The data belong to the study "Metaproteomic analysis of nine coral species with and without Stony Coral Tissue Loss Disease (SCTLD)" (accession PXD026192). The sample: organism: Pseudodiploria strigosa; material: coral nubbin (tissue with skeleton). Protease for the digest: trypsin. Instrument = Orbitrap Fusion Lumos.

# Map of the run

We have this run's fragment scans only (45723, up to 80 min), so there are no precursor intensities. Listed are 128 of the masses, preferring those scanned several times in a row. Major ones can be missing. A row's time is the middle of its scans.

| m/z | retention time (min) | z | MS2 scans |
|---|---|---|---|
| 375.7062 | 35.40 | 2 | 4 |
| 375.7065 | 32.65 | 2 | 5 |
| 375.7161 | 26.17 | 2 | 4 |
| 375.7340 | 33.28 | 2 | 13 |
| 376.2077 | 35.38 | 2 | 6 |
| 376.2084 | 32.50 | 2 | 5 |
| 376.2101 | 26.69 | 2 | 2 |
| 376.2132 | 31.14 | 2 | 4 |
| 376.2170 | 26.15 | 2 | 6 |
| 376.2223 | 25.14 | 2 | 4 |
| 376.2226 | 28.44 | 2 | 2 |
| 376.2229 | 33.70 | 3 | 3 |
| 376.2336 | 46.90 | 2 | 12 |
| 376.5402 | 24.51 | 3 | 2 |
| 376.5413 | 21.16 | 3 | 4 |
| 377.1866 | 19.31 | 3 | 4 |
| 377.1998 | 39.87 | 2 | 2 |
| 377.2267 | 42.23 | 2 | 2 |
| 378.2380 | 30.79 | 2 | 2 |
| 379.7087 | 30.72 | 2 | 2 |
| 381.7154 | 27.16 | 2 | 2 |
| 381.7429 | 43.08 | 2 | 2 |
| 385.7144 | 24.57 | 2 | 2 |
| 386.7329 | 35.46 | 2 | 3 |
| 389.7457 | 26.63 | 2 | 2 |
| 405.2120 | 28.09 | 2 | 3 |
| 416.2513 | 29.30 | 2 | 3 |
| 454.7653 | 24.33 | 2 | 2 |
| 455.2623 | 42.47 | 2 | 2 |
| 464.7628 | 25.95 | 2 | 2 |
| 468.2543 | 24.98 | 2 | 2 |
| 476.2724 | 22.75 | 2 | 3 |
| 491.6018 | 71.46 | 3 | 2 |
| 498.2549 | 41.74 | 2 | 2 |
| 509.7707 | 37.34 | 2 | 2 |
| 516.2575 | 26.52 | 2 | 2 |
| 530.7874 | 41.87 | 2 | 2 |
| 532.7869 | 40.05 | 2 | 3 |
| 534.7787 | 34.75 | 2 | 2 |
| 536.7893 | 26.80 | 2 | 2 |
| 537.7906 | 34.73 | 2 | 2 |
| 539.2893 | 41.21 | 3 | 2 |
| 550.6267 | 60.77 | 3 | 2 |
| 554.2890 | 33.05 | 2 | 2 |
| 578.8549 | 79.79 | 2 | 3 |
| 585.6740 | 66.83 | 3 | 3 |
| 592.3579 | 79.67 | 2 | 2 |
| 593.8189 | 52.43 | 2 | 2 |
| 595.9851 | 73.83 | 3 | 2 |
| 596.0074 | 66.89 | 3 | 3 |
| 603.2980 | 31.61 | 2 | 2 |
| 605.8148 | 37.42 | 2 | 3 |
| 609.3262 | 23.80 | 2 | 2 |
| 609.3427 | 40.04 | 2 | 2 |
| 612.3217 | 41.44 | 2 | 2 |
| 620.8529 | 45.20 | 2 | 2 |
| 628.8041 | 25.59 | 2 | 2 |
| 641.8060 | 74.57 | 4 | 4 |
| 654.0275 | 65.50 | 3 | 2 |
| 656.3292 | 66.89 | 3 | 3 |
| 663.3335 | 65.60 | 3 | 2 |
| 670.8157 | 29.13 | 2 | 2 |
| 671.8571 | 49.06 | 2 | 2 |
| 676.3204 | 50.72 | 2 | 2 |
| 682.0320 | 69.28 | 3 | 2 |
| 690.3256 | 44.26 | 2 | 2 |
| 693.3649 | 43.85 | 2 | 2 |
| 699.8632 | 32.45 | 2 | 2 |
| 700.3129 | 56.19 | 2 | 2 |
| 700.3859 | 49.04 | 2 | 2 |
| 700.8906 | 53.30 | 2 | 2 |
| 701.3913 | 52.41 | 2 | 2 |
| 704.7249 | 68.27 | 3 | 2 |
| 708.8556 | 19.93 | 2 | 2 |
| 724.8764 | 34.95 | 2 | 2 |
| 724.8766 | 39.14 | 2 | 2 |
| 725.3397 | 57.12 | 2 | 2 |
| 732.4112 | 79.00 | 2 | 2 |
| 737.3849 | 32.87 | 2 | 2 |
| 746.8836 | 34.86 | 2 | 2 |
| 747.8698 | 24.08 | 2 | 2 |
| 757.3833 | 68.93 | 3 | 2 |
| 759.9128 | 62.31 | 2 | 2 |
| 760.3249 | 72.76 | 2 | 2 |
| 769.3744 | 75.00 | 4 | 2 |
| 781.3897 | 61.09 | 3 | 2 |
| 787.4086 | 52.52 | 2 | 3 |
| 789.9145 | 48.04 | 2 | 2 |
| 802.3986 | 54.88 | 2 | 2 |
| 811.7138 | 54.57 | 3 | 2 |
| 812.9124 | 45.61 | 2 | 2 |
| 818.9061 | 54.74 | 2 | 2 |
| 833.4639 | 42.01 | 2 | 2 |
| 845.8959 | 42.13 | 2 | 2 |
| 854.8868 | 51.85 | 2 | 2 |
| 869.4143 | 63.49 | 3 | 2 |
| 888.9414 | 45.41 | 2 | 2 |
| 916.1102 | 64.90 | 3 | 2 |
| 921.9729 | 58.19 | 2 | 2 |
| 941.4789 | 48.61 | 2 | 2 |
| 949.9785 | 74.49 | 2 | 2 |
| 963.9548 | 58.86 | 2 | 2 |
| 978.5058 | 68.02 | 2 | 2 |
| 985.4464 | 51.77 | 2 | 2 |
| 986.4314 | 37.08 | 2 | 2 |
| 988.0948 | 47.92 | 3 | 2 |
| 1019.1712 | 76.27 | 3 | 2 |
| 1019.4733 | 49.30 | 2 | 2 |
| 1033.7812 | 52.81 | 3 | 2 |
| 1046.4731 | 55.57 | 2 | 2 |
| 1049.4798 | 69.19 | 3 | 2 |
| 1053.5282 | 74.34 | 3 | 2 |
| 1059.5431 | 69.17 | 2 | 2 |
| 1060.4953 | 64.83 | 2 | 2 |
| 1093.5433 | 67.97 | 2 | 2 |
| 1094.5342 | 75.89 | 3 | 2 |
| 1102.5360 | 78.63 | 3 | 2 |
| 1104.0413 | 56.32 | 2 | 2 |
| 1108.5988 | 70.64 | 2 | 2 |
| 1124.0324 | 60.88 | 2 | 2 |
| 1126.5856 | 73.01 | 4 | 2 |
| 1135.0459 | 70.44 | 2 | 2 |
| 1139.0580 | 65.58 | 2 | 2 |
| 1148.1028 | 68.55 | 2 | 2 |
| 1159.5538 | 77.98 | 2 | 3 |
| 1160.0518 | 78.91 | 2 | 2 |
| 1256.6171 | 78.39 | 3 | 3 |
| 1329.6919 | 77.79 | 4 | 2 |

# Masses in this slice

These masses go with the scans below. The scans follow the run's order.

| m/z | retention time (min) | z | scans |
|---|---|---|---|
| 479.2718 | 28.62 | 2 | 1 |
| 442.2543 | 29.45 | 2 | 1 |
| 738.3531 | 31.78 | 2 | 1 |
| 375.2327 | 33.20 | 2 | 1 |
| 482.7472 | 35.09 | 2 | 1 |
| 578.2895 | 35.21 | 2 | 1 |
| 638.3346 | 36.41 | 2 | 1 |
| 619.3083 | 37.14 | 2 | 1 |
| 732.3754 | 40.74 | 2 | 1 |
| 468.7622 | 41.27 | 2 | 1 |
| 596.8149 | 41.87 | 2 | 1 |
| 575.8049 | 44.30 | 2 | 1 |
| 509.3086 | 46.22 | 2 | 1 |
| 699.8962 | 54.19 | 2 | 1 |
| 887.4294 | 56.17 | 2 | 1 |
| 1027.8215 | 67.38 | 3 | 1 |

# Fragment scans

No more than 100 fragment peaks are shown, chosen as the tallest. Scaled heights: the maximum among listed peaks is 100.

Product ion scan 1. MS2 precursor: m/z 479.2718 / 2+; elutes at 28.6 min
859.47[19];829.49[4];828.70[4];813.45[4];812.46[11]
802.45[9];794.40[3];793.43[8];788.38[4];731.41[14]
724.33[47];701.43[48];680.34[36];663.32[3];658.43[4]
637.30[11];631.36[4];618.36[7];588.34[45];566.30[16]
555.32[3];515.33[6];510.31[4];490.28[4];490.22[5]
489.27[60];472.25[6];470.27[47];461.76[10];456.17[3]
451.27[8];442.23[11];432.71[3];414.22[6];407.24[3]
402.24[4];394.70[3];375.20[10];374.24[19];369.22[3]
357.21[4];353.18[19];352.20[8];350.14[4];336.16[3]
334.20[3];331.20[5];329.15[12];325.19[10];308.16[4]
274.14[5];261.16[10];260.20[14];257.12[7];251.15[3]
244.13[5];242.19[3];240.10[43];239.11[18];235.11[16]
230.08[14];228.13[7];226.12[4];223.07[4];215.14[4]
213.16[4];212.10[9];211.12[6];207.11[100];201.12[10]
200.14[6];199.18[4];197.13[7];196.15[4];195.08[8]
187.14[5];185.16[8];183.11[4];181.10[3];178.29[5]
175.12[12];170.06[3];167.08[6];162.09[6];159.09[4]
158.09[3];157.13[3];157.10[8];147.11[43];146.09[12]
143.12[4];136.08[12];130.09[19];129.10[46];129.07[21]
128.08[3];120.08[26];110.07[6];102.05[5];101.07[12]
Peak identities: 147.11 y1 +K, 260.20 y2 +L, 374.24 y3 +N, 489.27 y4 +D, 588.34 y5 +V, 701.43 y6 +L, 829.49 y7 +Q, 257.12 b2 +QQ, 129.10 y1-H2O, 130.09 y1-NH3, 357.21 y3-NH3, 472.25 y4-NH3, 812.46 y7-NH3, 239.11 b2-H2O, 240.10 b2-NH3, 352.20 b3-H2O, 353.18 b3-NH3, 451.27 b4-H2O, 566.30 b5-H2O, 680.34 b6-H2O, 793.43 b7-H2O, 794.40 b7-NH3, 101.07 a1, 470.27 p-H2O^2+, 185.16 internal LV-CO, 200.14 internal NL-CO, 213.16 internal LV, 228.13 internal NL, 230.08 internal DN, 329.15 internal VDN, 442.23 internal LVDN
Call: QQLVDNLK, very high

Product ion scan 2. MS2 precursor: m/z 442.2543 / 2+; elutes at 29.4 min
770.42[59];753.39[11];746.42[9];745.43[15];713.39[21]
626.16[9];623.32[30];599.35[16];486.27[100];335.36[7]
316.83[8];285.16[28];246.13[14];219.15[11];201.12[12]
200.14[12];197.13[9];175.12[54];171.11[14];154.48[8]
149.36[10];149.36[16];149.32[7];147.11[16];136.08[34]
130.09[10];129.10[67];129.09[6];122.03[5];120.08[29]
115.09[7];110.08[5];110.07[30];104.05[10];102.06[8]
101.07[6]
Peak identities: 147.11 y1 +K, 486.27 y4 +HTT, 599.35 y5 +L, 713.39 y6 +N, 770.42 y7 +G, 171.11 b2 +IG, 285.16 b3 +N, 129.10 y1-H2O, 130.09 y1-NH3, 753.39 y7-NH3, 110.07 immonium H
Call: IGNLHTTK, high

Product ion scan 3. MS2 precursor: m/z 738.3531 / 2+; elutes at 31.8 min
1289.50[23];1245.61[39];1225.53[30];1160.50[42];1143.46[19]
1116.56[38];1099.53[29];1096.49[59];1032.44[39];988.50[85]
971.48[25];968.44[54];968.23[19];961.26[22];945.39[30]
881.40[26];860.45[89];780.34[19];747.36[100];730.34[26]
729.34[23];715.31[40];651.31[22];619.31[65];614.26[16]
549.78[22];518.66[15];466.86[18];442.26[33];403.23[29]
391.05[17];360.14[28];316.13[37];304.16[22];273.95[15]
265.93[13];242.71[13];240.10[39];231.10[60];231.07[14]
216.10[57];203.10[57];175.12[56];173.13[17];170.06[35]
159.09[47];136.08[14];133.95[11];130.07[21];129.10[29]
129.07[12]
Peak identities: 175.12 y1 +R, 304.16 y2 +E, 403.23 y3 +V, 619.31 y5 +SE, 747.36 y6 +Q, 860.45 y7 +I, 988.50 y8 +Q, 1116.56 y9 +Q, 1245.61 y10 +E, 231.10 b2 +TE, 360.14 b3 +E, 729.34 b6 +QQI, 730.34 y6-NH3, 971.48 y8-NH3, 1099.53 y9-NH3, 549.78 y9-H2O^2+, 203.10 a2
Call: TEEQQIQSEVER, very high

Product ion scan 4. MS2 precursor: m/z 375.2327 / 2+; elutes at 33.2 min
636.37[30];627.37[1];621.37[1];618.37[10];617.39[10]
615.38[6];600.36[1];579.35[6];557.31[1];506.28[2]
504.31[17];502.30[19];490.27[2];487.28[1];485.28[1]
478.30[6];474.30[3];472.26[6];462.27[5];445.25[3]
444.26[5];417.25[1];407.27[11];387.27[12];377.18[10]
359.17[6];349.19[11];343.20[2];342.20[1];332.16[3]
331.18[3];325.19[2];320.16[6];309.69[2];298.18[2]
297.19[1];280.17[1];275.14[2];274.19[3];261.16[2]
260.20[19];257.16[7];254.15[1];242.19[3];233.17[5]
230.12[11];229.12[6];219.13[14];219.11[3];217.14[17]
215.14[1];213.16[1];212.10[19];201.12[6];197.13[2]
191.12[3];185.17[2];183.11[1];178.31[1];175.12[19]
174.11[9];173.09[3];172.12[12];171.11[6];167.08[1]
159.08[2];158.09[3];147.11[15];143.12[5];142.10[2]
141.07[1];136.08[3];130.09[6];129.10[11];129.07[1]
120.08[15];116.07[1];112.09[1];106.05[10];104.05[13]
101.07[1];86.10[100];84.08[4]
Peak identities: 147.11 y1 +K, 260.20 y2 +L, 407.27 y3 +F, 478.30 y4 +A, 579.35 y5 +T, 636.37 y6 +G, 171.11 b2 +IG, 343.20 b4 +TA, 490.27 b5 +F, 129.10 y1-H2O, 130.09 y1-NH3, 242.19 y2-H2O, 618.37 y6-H2O, 309.69 y6-H2O^2+, 254.15 b3-H2O, 325.19 b4-H2O, 472.26 b5-H2O, 143.12 a2, 462.27 a5, 141.07 internal GT-H2O, 159.08 internal GT, 173.09 internal TA, 191.12 internal AF-CO, 212.10 internal GTA-H2O, 219.11 internal AF, 230.12 internal GTA, 233.17 internal FL-CO, 261.16 internal FL, 320.16 internal TAF, 377.18 internal GTAF, 84.08 immonium K-NH3, 86.10 immonium L/I, 120.08 immonium F
Call: IGTAFLK, very high

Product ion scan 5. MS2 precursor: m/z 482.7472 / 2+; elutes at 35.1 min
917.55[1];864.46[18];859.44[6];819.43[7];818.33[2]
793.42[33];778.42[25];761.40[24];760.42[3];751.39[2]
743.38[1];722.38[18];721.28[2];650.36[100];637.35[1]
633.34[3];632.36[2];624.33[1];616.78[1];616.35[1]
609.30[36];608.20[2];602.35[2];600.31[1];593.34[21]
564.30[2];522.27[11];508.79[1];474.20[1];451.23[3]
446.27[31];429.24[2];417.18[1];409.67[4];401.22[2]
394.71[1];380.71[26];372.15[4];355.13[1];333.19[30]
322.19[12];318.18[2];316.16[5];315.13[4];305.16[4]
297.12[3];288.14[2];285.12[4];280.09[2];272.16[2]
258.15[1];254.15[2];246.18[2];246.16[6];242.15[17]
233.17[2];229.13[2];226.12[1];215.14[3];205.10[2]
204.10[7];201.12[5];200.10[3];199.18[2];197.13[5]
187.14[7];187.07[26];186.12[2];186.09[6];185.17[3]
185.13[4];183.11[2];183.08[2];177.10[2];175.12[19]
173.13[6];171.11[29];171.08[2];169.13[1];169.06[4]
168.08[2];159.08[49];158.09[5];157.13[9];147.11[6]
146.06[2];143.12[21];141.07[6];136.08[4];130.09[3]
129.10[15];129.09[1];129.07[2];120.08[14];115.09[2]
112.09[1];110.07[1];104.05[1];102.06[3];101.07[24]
Peak identities: 175.12 y1 +R, 246.16 y2 +A, 333.19 y3 +S, 446.27 y4 +L, 593.34 y5 +F, 650.36 y6 +G, 778.42 y7 +Q, 187.07 b2 +DA, 315.13 b3 +Q, 372.15 b4 +G, 158.09 y1-NH3, 229.13 y2-NH3, 316.16 y3-NH3, 429.24 y4-NH3, 632.36 y6-H2O, 633.34 y6-NH3, 760.42 y7-H2O, 761.40 y7-NH3, 380.71 y7-H2O^2+, 169.06 b2-H2O, 297.12 b3-H2O, 355.13 b4-NH3, 159.08 a2, 173.13 internal LS-CO, 177.10 internal GF-CO, 183.11 internal LS-H2O, 186.09 internal QG, 200.10 internal AQ, 201.12 internal LS, 205.10 internal GF, 254.15 internal LSA-H2O, 272.16 internal LSA, 318.18 internal GFL, 101.07 immonium Q, 112.09 immonium R-NH3, 120.08 immonium F
Call: DAQGFLSAR, very high

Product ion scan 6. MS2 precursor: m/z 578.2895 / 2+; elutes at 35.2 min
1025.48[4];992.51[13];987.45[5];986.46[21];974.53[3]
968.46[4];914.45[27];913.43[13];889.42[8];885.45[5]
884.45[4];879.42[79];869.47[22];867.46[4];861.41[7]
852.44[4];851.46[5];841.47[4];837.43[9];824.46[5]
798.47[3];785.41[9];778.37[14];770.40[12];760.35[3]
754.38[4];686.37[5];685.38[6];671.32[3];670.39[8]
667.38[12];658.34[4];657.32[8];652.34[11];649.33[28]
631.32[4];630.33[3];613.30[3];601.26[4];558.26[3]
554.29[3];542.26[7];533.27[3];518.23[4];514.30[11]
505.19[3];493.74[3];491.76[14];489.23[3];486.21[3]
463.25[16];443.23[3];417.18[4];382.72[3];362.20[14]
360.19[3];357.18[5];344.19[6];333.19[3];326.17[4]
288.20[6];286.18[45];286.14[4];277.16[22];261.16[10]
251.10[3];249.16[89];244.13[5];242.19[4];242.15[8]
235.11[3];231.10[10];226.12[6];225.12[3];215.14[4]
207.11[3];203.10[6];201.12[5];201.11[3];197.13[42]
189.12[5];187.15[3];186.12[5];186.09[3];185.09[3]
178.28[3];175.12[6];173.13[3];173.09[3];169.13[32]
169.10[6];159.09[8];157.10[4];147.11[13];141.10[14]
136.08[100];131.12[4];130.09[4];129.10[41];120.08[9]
Peak identities: 147.11 y1 +K, 261.16 y2 +N, 362.20 y3 +T, 463.25 y4 +T, 649.33 y5 +W, 778.37 y6 +E, 879.42 y7 +T, 992.51 y8 +L, 277.16 b2 +YL, 129.10 y1-H2O, 130.09 y1-NH3, 244.13 y2-NH3, 631.32 y5-H2O, 861.41 y7-H2O, 360.19 b3-H2O, 489.23 b4-H2O, 249.16 a2, 185.09 internal TT-H2O, 187.15 internal LT-CO, 197.13 internal LT-H2O, 203.10 internal TT, 215.14 internal LT, 231.10 internal TE, 417.18 internal TEW, 518.23 internal TEWT, 136.08 immonium Y, 159.09 immonium W
Call: YLTEWTTNK, very high

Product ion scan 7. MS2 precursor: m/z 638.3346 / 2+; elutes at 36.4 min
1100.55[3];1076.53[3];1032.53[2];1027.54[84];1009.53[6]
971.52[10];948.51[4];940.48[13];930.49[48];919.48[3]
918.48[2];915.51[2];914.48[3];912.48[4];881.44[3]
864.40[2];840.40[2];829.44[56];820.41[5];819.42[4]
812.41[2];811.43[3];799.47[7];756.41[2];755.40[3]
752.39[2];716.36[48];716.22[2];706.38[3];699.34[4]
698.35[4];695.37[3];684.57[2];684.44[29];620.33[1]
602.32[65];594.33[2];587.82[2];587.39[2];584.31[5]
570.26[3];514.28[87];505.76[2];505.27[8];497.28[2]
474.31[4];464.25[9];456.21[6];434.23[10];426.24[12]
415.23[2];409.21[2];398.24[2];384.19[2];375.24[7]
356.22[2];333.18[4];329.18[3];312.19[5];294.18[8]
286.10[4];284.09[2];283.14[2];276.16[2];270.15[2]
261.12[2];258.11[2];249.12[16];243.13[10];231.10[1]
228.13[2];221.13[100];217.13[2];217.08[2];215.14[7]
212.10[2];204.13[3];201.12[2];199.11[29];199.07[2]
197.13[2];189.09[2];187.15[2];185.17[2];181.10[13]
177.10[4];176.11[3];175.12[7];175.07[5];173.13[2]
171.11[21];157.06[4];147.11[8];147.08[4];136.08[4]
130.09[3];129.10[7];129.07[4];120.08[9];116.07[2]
Peak identities: 147.11 y1 +K, 276.16 y2 +E, 333.18 y3 +G, 434.23 y4 +T, 505.27 y5 +A, 602.32 y6 +P, 716.36 y7 +N, 829.44 y8 +I, 415.23 y8^2+, 930.49 y9 +T, 1027.54 y10 +P, 514.28 y10^2+, 587.82 y11^2+ +F, 249.12 b2 +TF, 129.10 y1-H2O, 130.09 y1-NH3, 584.31 y6-H2O, 698.35 y7-H2O, 811.43 y8-H2O, 812.41 y8-NH3, 912.48 y9-H2O, 1009.53 y10-H2O, 505.76 y10-NH3^2+, 221.13 a2, 171.11 internal PT-CO, 181.10 internal PT-H2O, 187.15 internal TI-CO, 197.13 internal TI-H2O, 199.11 internal PT, 212.10 internal NP, 215.14 internal TI, 228.13 internal IN, 270.15 internal PAT, 283.14 internal NPA, 294.18 internal PTI-H2O, 312.19 internal PTI, 329.18 internal TIN, 384.19 internal NPAT, 426.24 internal PTIN, 456.21 internal PATGE, 594.33 internal PTINPA, 120.08 immonium F
Call: TFPTINPATGEK, very high

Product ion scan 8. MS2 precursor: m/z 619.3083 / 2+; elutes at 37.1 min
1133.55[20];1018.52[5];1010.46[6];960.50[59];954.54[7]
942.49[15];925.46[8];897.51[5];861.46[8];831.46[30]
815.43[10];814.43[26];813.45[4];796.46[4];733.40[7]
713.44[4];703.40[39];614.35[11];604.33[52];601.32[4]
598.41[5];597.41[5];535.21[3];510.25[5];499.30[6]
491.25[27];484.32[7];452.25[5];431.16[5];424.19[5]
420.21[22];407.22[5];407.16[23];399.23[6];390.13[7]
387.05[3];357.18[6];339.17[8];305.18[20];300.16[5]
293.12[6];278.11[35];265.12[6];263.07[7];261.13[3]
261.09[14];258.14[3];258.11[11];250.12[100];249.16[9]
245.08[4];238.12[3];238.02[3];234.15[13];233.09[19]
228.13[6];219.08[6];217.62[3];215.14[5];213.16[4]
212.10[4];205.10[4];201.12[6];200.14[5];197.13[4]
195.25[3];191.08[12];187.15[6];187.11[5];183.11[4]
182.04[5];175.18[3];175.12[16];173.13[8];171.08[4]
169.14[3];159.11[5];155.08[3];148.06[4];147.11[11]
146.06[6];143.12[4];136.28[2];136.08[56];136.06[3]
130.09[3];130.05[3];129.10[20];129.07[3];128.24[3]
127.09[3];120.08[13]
Peak identities: 147.11 y1 +K, 234.15 y2 +S, 305.18 y3 +A, 420.21 y4 +D, 491.25 y5 +A, 604.33 y6 +L, 703.40 y7 +V, 831.46 y8 +Q, 960.50 y9 +E, 278.11 b2 +NY, 407.16 b3 +E, 535.21 b4 +Q, 129.10 y1-H2O, 130.09 y1-NH3, 813.45 y8-H2O, 814.43 y8-NH3, 942.49 y9-H2O, 261.09 b2-NH3, 390.13 b3-NH3, 250.12 a2, 200.14 internal QV-CO, 228.13 internal QV, 258.11 internal EQ, 265.12 internal YE-CO, 293.12 internal YE, 300.16 internal LAD, 339.17 internal EQV-H2O, 357.18 internal EQV, 399.23 internal VLAD, 136.08 immonium Y
Call: NYEQVLADASK, very high

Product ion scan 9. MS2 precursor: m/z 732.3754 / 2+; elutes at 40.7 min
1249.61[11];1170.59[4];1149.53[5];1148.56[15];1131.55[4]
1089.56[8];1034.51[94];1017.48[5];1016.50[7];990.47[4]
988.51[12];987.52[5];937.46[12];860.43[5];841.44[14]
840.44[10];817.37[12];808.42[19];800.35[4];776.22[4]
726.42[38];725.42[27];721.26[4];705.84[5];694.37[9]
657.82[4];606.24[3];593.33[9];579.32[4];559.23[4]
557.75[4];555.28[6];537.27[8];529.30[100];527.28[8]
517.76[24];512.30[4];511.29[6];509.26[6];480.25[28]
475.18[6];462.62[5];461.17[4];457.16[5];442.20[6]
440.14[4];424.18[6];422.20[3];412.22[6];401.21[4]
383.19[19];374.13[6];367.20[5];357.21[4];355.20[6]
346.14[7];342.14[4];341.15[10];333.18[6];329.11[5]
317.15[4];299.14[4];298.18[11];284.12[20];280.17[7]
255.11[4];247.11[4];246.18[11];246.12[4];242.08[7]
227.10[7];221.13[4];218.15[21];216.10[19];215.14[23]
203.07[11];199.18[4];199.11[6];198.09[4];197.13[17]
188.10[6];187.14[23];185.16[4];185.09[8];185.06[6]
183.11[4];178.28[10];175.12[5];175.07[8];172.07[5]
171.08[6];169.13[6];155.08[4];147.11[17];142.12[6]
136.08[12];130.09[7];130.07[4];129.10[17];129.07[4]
Peak identities: 147.11 y1 +K, 218.15 y2 +A, 333.18 y3 +D, 480.25 y4 +F, 593.33 y5 +I, 694.37 y6 +T, 808.42 y7 +N, 937.46 y8 +E, 1034.51 y9 +P, 517.76 y9^2+, 1148.56 y10 +N, 1249.61 y11 +T, 215.14 b2 +LT, 527.28 b5 +TNP, 129.10 y1-H2O, 130.09 y1-NH3, 1016.50 y9-H2O, 1017.48 y9-NH3, 197.13 b2-H2O, 298.18 b3-H2O, 412.22 b4-H2O, 187.14 a2, 299.14 internal TTN-H2O, 317.15 internal TTN, 341.15 internal NPE, 442.20 internal TNPE, 555.28 internal PENTI
Call: LTTNPENTIFDAK, very high

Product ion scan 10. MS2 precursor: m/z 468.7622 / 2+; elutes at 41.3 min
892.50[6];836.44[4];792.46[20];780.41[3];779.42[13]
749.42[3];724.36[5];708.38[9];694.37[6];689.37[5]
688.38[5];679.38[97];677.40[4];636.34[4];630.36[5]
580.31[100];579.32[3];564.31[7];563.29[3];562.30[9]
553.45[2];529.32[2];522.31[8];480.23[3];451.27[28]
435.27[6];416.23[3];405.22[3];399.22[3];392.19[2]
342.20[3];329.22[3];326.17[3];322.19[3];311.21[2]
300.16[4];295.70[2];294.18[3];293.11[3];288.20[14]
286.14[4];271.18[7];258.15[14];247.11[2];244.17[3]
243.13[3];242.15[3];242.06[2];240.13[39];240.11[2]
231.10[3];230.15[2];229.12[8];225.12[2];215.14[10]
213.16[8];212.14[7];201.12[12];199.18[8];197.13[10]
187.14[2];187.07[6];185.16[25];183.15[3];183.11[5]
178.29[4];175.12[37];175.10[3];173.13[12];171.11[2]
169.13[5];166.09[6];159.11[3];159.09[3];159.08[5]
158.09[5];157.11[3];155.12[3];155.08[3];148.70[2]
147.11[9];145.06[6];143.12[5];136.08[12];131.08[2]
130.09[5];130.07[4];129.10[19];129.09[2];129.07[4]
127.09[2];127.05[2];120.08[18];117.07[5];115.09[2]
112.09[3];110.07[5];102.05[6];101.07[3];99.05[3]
Peak identities: 175.12 y1 +R, 288.20 y2 +L, 451.27 y3 +Y, 580.31 y4 +E, 679.38 y5 +V, 792.46 y6 +L, 145.06 b2 +GS, 258.15 b3 +L, 157.11 y1-H2O, 158.09 y1-NH3, 271.18 y2-NH3, 562.30 y4-H2O, 563.29 y4-NH3, 127.05 b2-H2O, 240.13 b3-H2O, 117.07 a2, 230.15 a3, 173.13 internal SL-CO, 183.11 internal SL-H2O, 185.16 internal LV-CO, 201.12 internal SL, 213.16 internal LV, 229.12 internal VE, 293.11 internal EY, 342.20 internal LVE, 392.19 internal VEY, 102.05 immonium E, 112.09 immonium R-NH3, 136.08 immonium Y
Call: GSLVEYLR, high

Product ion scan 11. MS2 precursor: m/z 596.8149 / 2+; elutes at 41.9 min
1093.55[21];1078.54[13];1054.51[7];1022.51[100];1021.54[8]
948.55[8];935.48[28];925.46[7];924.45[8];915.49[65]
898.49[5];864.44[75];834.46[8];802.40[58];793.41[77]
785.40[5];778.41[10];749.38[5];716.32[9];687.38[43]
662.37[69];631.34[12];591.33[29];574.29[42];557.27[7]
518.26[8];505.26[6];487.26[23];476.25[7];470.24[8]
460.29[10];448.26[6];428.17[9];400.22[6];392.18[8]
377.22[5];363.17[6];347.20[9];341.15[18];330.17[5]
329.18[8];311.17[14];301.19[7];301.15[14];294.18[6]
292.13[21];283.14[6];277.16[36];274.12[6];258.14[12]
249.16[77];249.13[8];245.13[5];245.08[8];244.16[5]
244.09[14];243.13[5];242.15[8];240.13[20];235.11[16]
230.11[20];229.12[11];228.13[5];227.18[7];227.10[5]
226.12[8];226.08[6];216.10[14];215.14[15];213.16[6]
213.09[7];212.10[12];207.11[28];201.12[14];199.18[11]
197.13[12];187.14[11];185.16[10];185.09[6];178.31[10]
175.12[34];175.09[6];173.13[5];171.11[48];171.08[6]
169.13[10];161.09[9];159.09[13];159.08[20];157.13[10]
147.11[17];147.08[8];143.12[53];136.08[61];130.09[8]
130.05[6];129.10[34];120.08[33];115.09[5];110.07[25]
Peak identities: 175.12 y1 +R, 347.20 y3 +TA, 460.29 y4 +L, 591.33 y5 +M, 662.37 y6 +A, 793.41 y7 +M, 864.44 y8 +A, 935.48 y9 +A, 1022.51 y10 +S, 1093.55 y11 +A, 171.11 b2 +VA, 258.14 b3 +S, 329.18 b4 +A, 400.22 b5 +A, 330.17 y3-NH3, 574.29 y5-NH3, 240.13 b3-H2O, 311.17 b4-H2O, 143.12 a2, 301.19 a4, 212.10 internal ASA-H2O, 230.11 internal ASA, 274.12 internal AAM, 301.15 internal ASAA
Call: VASAAMAMLTAR, very high

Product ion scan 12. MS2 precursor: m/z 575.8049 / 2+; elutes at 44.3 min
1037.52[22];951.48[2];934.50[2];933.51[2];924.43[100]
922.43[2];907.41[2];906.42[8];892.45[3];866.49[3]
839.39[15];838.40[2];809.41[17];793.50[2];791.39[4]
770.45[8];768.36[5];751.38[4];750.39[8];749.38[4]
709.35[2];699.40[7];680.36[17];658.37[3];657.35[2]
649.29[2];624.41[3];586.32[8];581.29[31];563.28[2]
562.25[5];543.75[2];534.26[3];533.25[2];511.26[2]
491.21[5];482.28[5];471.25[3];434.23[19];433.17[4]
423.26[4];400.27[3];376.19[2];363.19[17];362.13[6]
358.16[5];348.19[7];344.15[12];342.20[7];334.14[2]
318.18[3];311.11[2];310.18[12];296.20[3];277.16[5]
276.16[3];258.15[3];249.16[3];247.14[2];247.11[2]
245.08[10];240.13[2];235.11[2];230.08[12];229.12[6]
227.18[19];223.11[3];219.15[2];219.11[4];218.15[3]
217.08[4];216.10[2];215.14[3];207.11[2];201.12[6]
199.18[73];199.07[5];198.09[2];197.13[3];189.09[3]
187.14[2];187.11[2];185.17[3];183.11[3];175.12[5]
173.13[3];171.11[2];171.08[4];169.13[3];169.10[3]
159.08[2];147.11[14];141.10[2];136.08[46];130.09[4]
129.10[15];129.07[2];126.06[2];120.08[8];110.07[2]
Peak identities: 147.11 y1 +K, 276.16 y2 +E, 363.19 y3 +S, 434.23 y4 +A, 581.29 y5 +F, 680.36 y6 +V, 809.41 y7 +E, 924.43 y8 +D, 1037.52 y9 +L, 227.18 b2 +LL, 342.20 b3 +D, 471.25 b4 +E, 129.10 y1-H2O, 130.09 y1-NH3, 258.15 y2-H2O, 563.28 y5-H2O, 791.39 y7-H2O, 906.42 y8-H2O, 907.41 y8-NH3, 199.18 a2, 159.08 internal AS, 189.09 internal SE-CO, 199.07 internal SE-H2O, 201.12 internal LD-CO, 217.08 internal SE, 219.11 internal FA, 219.15 internal VF-CO, 229.12 internal LD, 245.08 internal DE, 247.14 internal VF, 318.18 internal VFA, 344.15 internal DEV, 358.16 internal LDE, 491.21 internal DEVF, 120.08 immonium F
Call: LLDEVFASEK, very high

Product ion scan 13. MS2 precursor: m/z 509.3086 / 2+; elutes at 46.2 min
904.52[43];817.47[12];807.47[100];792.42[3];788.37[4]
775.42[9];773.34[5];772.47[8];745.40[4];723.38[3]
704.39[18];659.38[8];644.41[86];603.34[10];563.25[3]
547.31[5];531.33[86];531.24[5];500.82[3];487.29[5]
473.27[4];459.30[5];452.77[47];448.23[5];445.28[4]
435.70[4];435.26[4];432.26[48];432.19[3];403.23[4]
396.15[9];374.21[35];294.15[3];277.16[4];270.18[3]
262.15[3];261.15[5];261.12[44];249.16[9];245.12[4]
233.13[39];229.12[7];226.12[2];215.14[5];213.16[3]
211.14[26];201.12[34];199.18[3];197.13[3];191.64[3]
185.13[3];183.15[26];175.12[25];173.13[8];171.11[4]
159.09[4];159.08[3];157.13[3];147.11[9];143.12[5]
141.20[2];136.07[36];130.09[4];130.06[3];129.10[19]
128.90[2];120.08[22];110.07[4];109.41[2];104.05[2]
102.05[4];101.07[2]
Peak identities: 175.12 y1 +R, 262.15 y2 +S, 432.26 y4 +GL, 531.33 y5 +V, 644.41 y6 +I, 807.47 y7 +Y, 904.52 y8 +P, 452.77 y8^2+, 211.14 b2 +LP, 374.21 b3 +Y, 487.29 b4 +I, 245.12 y2-NH3, 183.15 a2, 459.30 a4, 143.12 internal GL-CO, 171.11 internal GL, 173.13 internal LS-CO, 201.12 internal LS, 213.16 internal IV, 233.13 internal PY-CO, 249.16 internal YI-CO, 261.12 internal PY, 270.18 internal IVG, 277.16 internal YI, 473.27 internal PYIV, 136.07 immonium Y
Call: LPYIVGLSR, very high

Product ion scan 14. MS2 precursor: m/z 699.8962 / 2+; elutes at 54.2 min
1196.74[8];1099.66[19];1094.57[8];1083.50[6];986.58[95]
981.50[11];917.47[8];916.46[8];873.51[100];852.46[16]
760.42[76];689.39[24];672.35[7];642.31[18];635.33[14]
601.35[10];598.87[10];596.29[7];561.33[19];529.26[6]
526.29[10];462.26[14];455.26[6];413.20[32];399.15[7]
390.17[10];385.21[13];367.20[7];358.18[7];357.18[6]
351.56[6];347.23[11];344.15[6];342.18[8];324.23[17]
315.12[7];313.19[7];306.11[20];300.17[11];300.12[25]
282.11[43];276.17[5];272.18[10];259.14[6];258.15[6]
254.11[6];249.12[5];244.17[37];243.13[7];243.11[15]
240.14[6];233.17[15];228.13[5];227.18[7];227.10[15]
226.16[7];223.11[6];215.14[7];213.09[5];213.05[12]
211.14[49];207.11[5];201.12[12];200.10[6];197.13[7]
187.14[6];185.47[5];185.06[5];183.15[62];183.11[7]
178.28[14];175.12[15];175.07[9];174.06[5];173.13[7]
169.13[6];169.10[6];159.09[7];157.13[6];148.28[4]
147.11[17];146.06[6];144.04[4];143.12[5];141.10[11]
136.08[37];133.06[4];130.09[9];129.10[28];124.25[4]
Peak identities: 147.11 y1 +K, 347.23 y3 +SL, 462.26 y4 +D, 561.33 y5 +V, 689.39 y6 +Q, 760.42 y7 +A, 873.51 y8 +L, 986.58 y9 +I, 1099.66 y10 +I, 1196.74 y11 +P, 598.87 y11^2+, 300.12 b3 +DSP, 413.20 b4 +I, 526.29 b5 +I, 129.10 y1-H2O, 130.09 y1-NH3, 672.35 y6-NH3, 185.06 b2-H2O, 282.11 b3-H2O, 175.07 a2, 385.21 a4, 173.13 internal SL-CO, 183.11 internal SL-H2O, 183.15 internal PI-CO, 200.10 internal AQ, 201.12 internal SL, 211.14 internal PI, 227.18 internal II, 228.13 internal QV, 313.19 internal LAQ, 324.23 internal PII
Call: DSPIILAQVDSLK, very high

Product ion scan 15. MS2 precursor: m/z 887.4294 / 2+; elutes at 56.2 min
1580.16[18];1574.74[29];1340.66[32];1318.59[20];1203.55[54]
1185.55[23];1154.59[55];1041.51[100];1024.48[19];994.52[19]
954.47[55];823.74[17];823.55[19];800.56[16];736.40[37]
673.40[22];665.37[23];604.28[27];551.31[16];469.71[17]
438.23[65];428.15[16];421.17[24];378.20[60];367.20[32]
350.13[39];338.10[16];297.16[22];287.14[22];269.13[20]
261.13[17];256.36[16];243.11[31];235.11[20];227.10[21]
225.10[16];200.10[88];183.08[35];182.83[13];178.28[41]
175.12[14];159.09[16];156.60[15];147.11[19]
Peak identities: 147.11 y1 +K, 367.20 y3 +GY, 438.23 y4 +A, 551.31 y5 +I, 665.37 y6 +N, 736.40 y7 +A, 954.47 y9 +SM, 1041.51 y10 +S, 1154.59 y11 +L, 1340.66 y13 +DA, 1574.74 y15 +SF, 200.10 b2 +AQ, 287.14 b3 +S, 1024.48 y10-NH3, 183.08 b2-NH3, 269.13 b3-H2O, 1318.59 b13-H2O, 235.11 internal SF, 350.13 internal SFD, 421.17 internal SFDA
Call: AQSFDALSSMANIAGYK, very high

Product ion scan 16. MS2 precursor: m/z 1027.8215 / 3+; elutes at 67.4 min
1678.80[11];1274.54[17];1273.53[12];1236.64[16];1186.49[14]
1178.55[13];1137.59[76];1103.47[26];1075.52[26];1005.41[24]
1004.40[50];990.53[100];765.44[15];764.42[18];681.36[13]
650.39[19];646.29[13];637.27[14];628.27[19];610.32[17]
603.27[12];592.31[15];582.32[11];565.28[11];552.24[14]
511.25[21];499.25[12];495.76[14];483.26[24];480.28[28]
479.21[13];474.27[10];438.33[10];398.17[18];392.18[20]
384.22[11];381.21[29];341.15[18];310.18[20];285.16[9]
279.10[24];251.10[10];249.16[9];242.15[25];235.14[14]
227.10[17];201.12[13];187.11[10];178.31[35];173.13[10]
Peak identities: 310.18 y2 +YK, 381.21 y3 +A, 480.28 y4 +V, 650.39 y6 +GL, 764.42 y7 +N, 990.53 y9 +PE, 495.76 y9^2+, 1137.59 y10 +F, 1236.64 y11 +V, 610.32 y11-NH3^2+, 1273.53 b12-H2O, 285.16 internal NGL, 341.15 internal PEN, 392.18 internal LYD, 398.17 internal PENG, 511.25 internal PENGL
Call: LEEQM(+15.99)GGDNVTTLYDYVFPENGLVAYK, high

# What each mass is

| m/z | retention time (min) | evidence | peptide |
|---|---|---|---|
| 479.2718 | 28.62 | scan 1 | QQLVDNLK |
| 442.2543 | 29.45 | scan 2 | IGNLHTTK |
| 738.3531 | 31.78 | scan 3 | TEEQQIQSEVER |
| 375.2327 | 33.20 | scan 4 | IGTAFLK |
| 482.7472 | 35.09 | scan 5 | DAQGFLSAR |
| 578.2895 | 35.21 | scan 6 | YLTEWTTNK |
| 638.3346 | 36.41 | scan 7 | TFPTINPATGEK |
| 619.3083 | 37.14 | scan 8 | NYEQVLADASK |
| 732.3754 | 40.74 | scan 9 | LTTNPENTIFDAK |
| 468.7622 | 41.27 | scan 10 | GSLVEYLR |
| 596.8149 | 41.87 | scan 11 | VASAAMAMLTAR |
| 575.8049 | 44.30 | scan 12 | LLDEVFASEK |
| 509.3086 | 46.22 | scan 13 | LPYIVGLSR |
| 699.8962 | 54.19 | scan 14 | DSPIILAQVDSLK |
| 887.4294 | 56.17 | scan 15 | AQSFDALSSMANIAGYK |
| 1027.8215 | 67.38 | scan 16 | LEEQM(+15.99)GGDNVTTLYDYVFPENGLVAYK |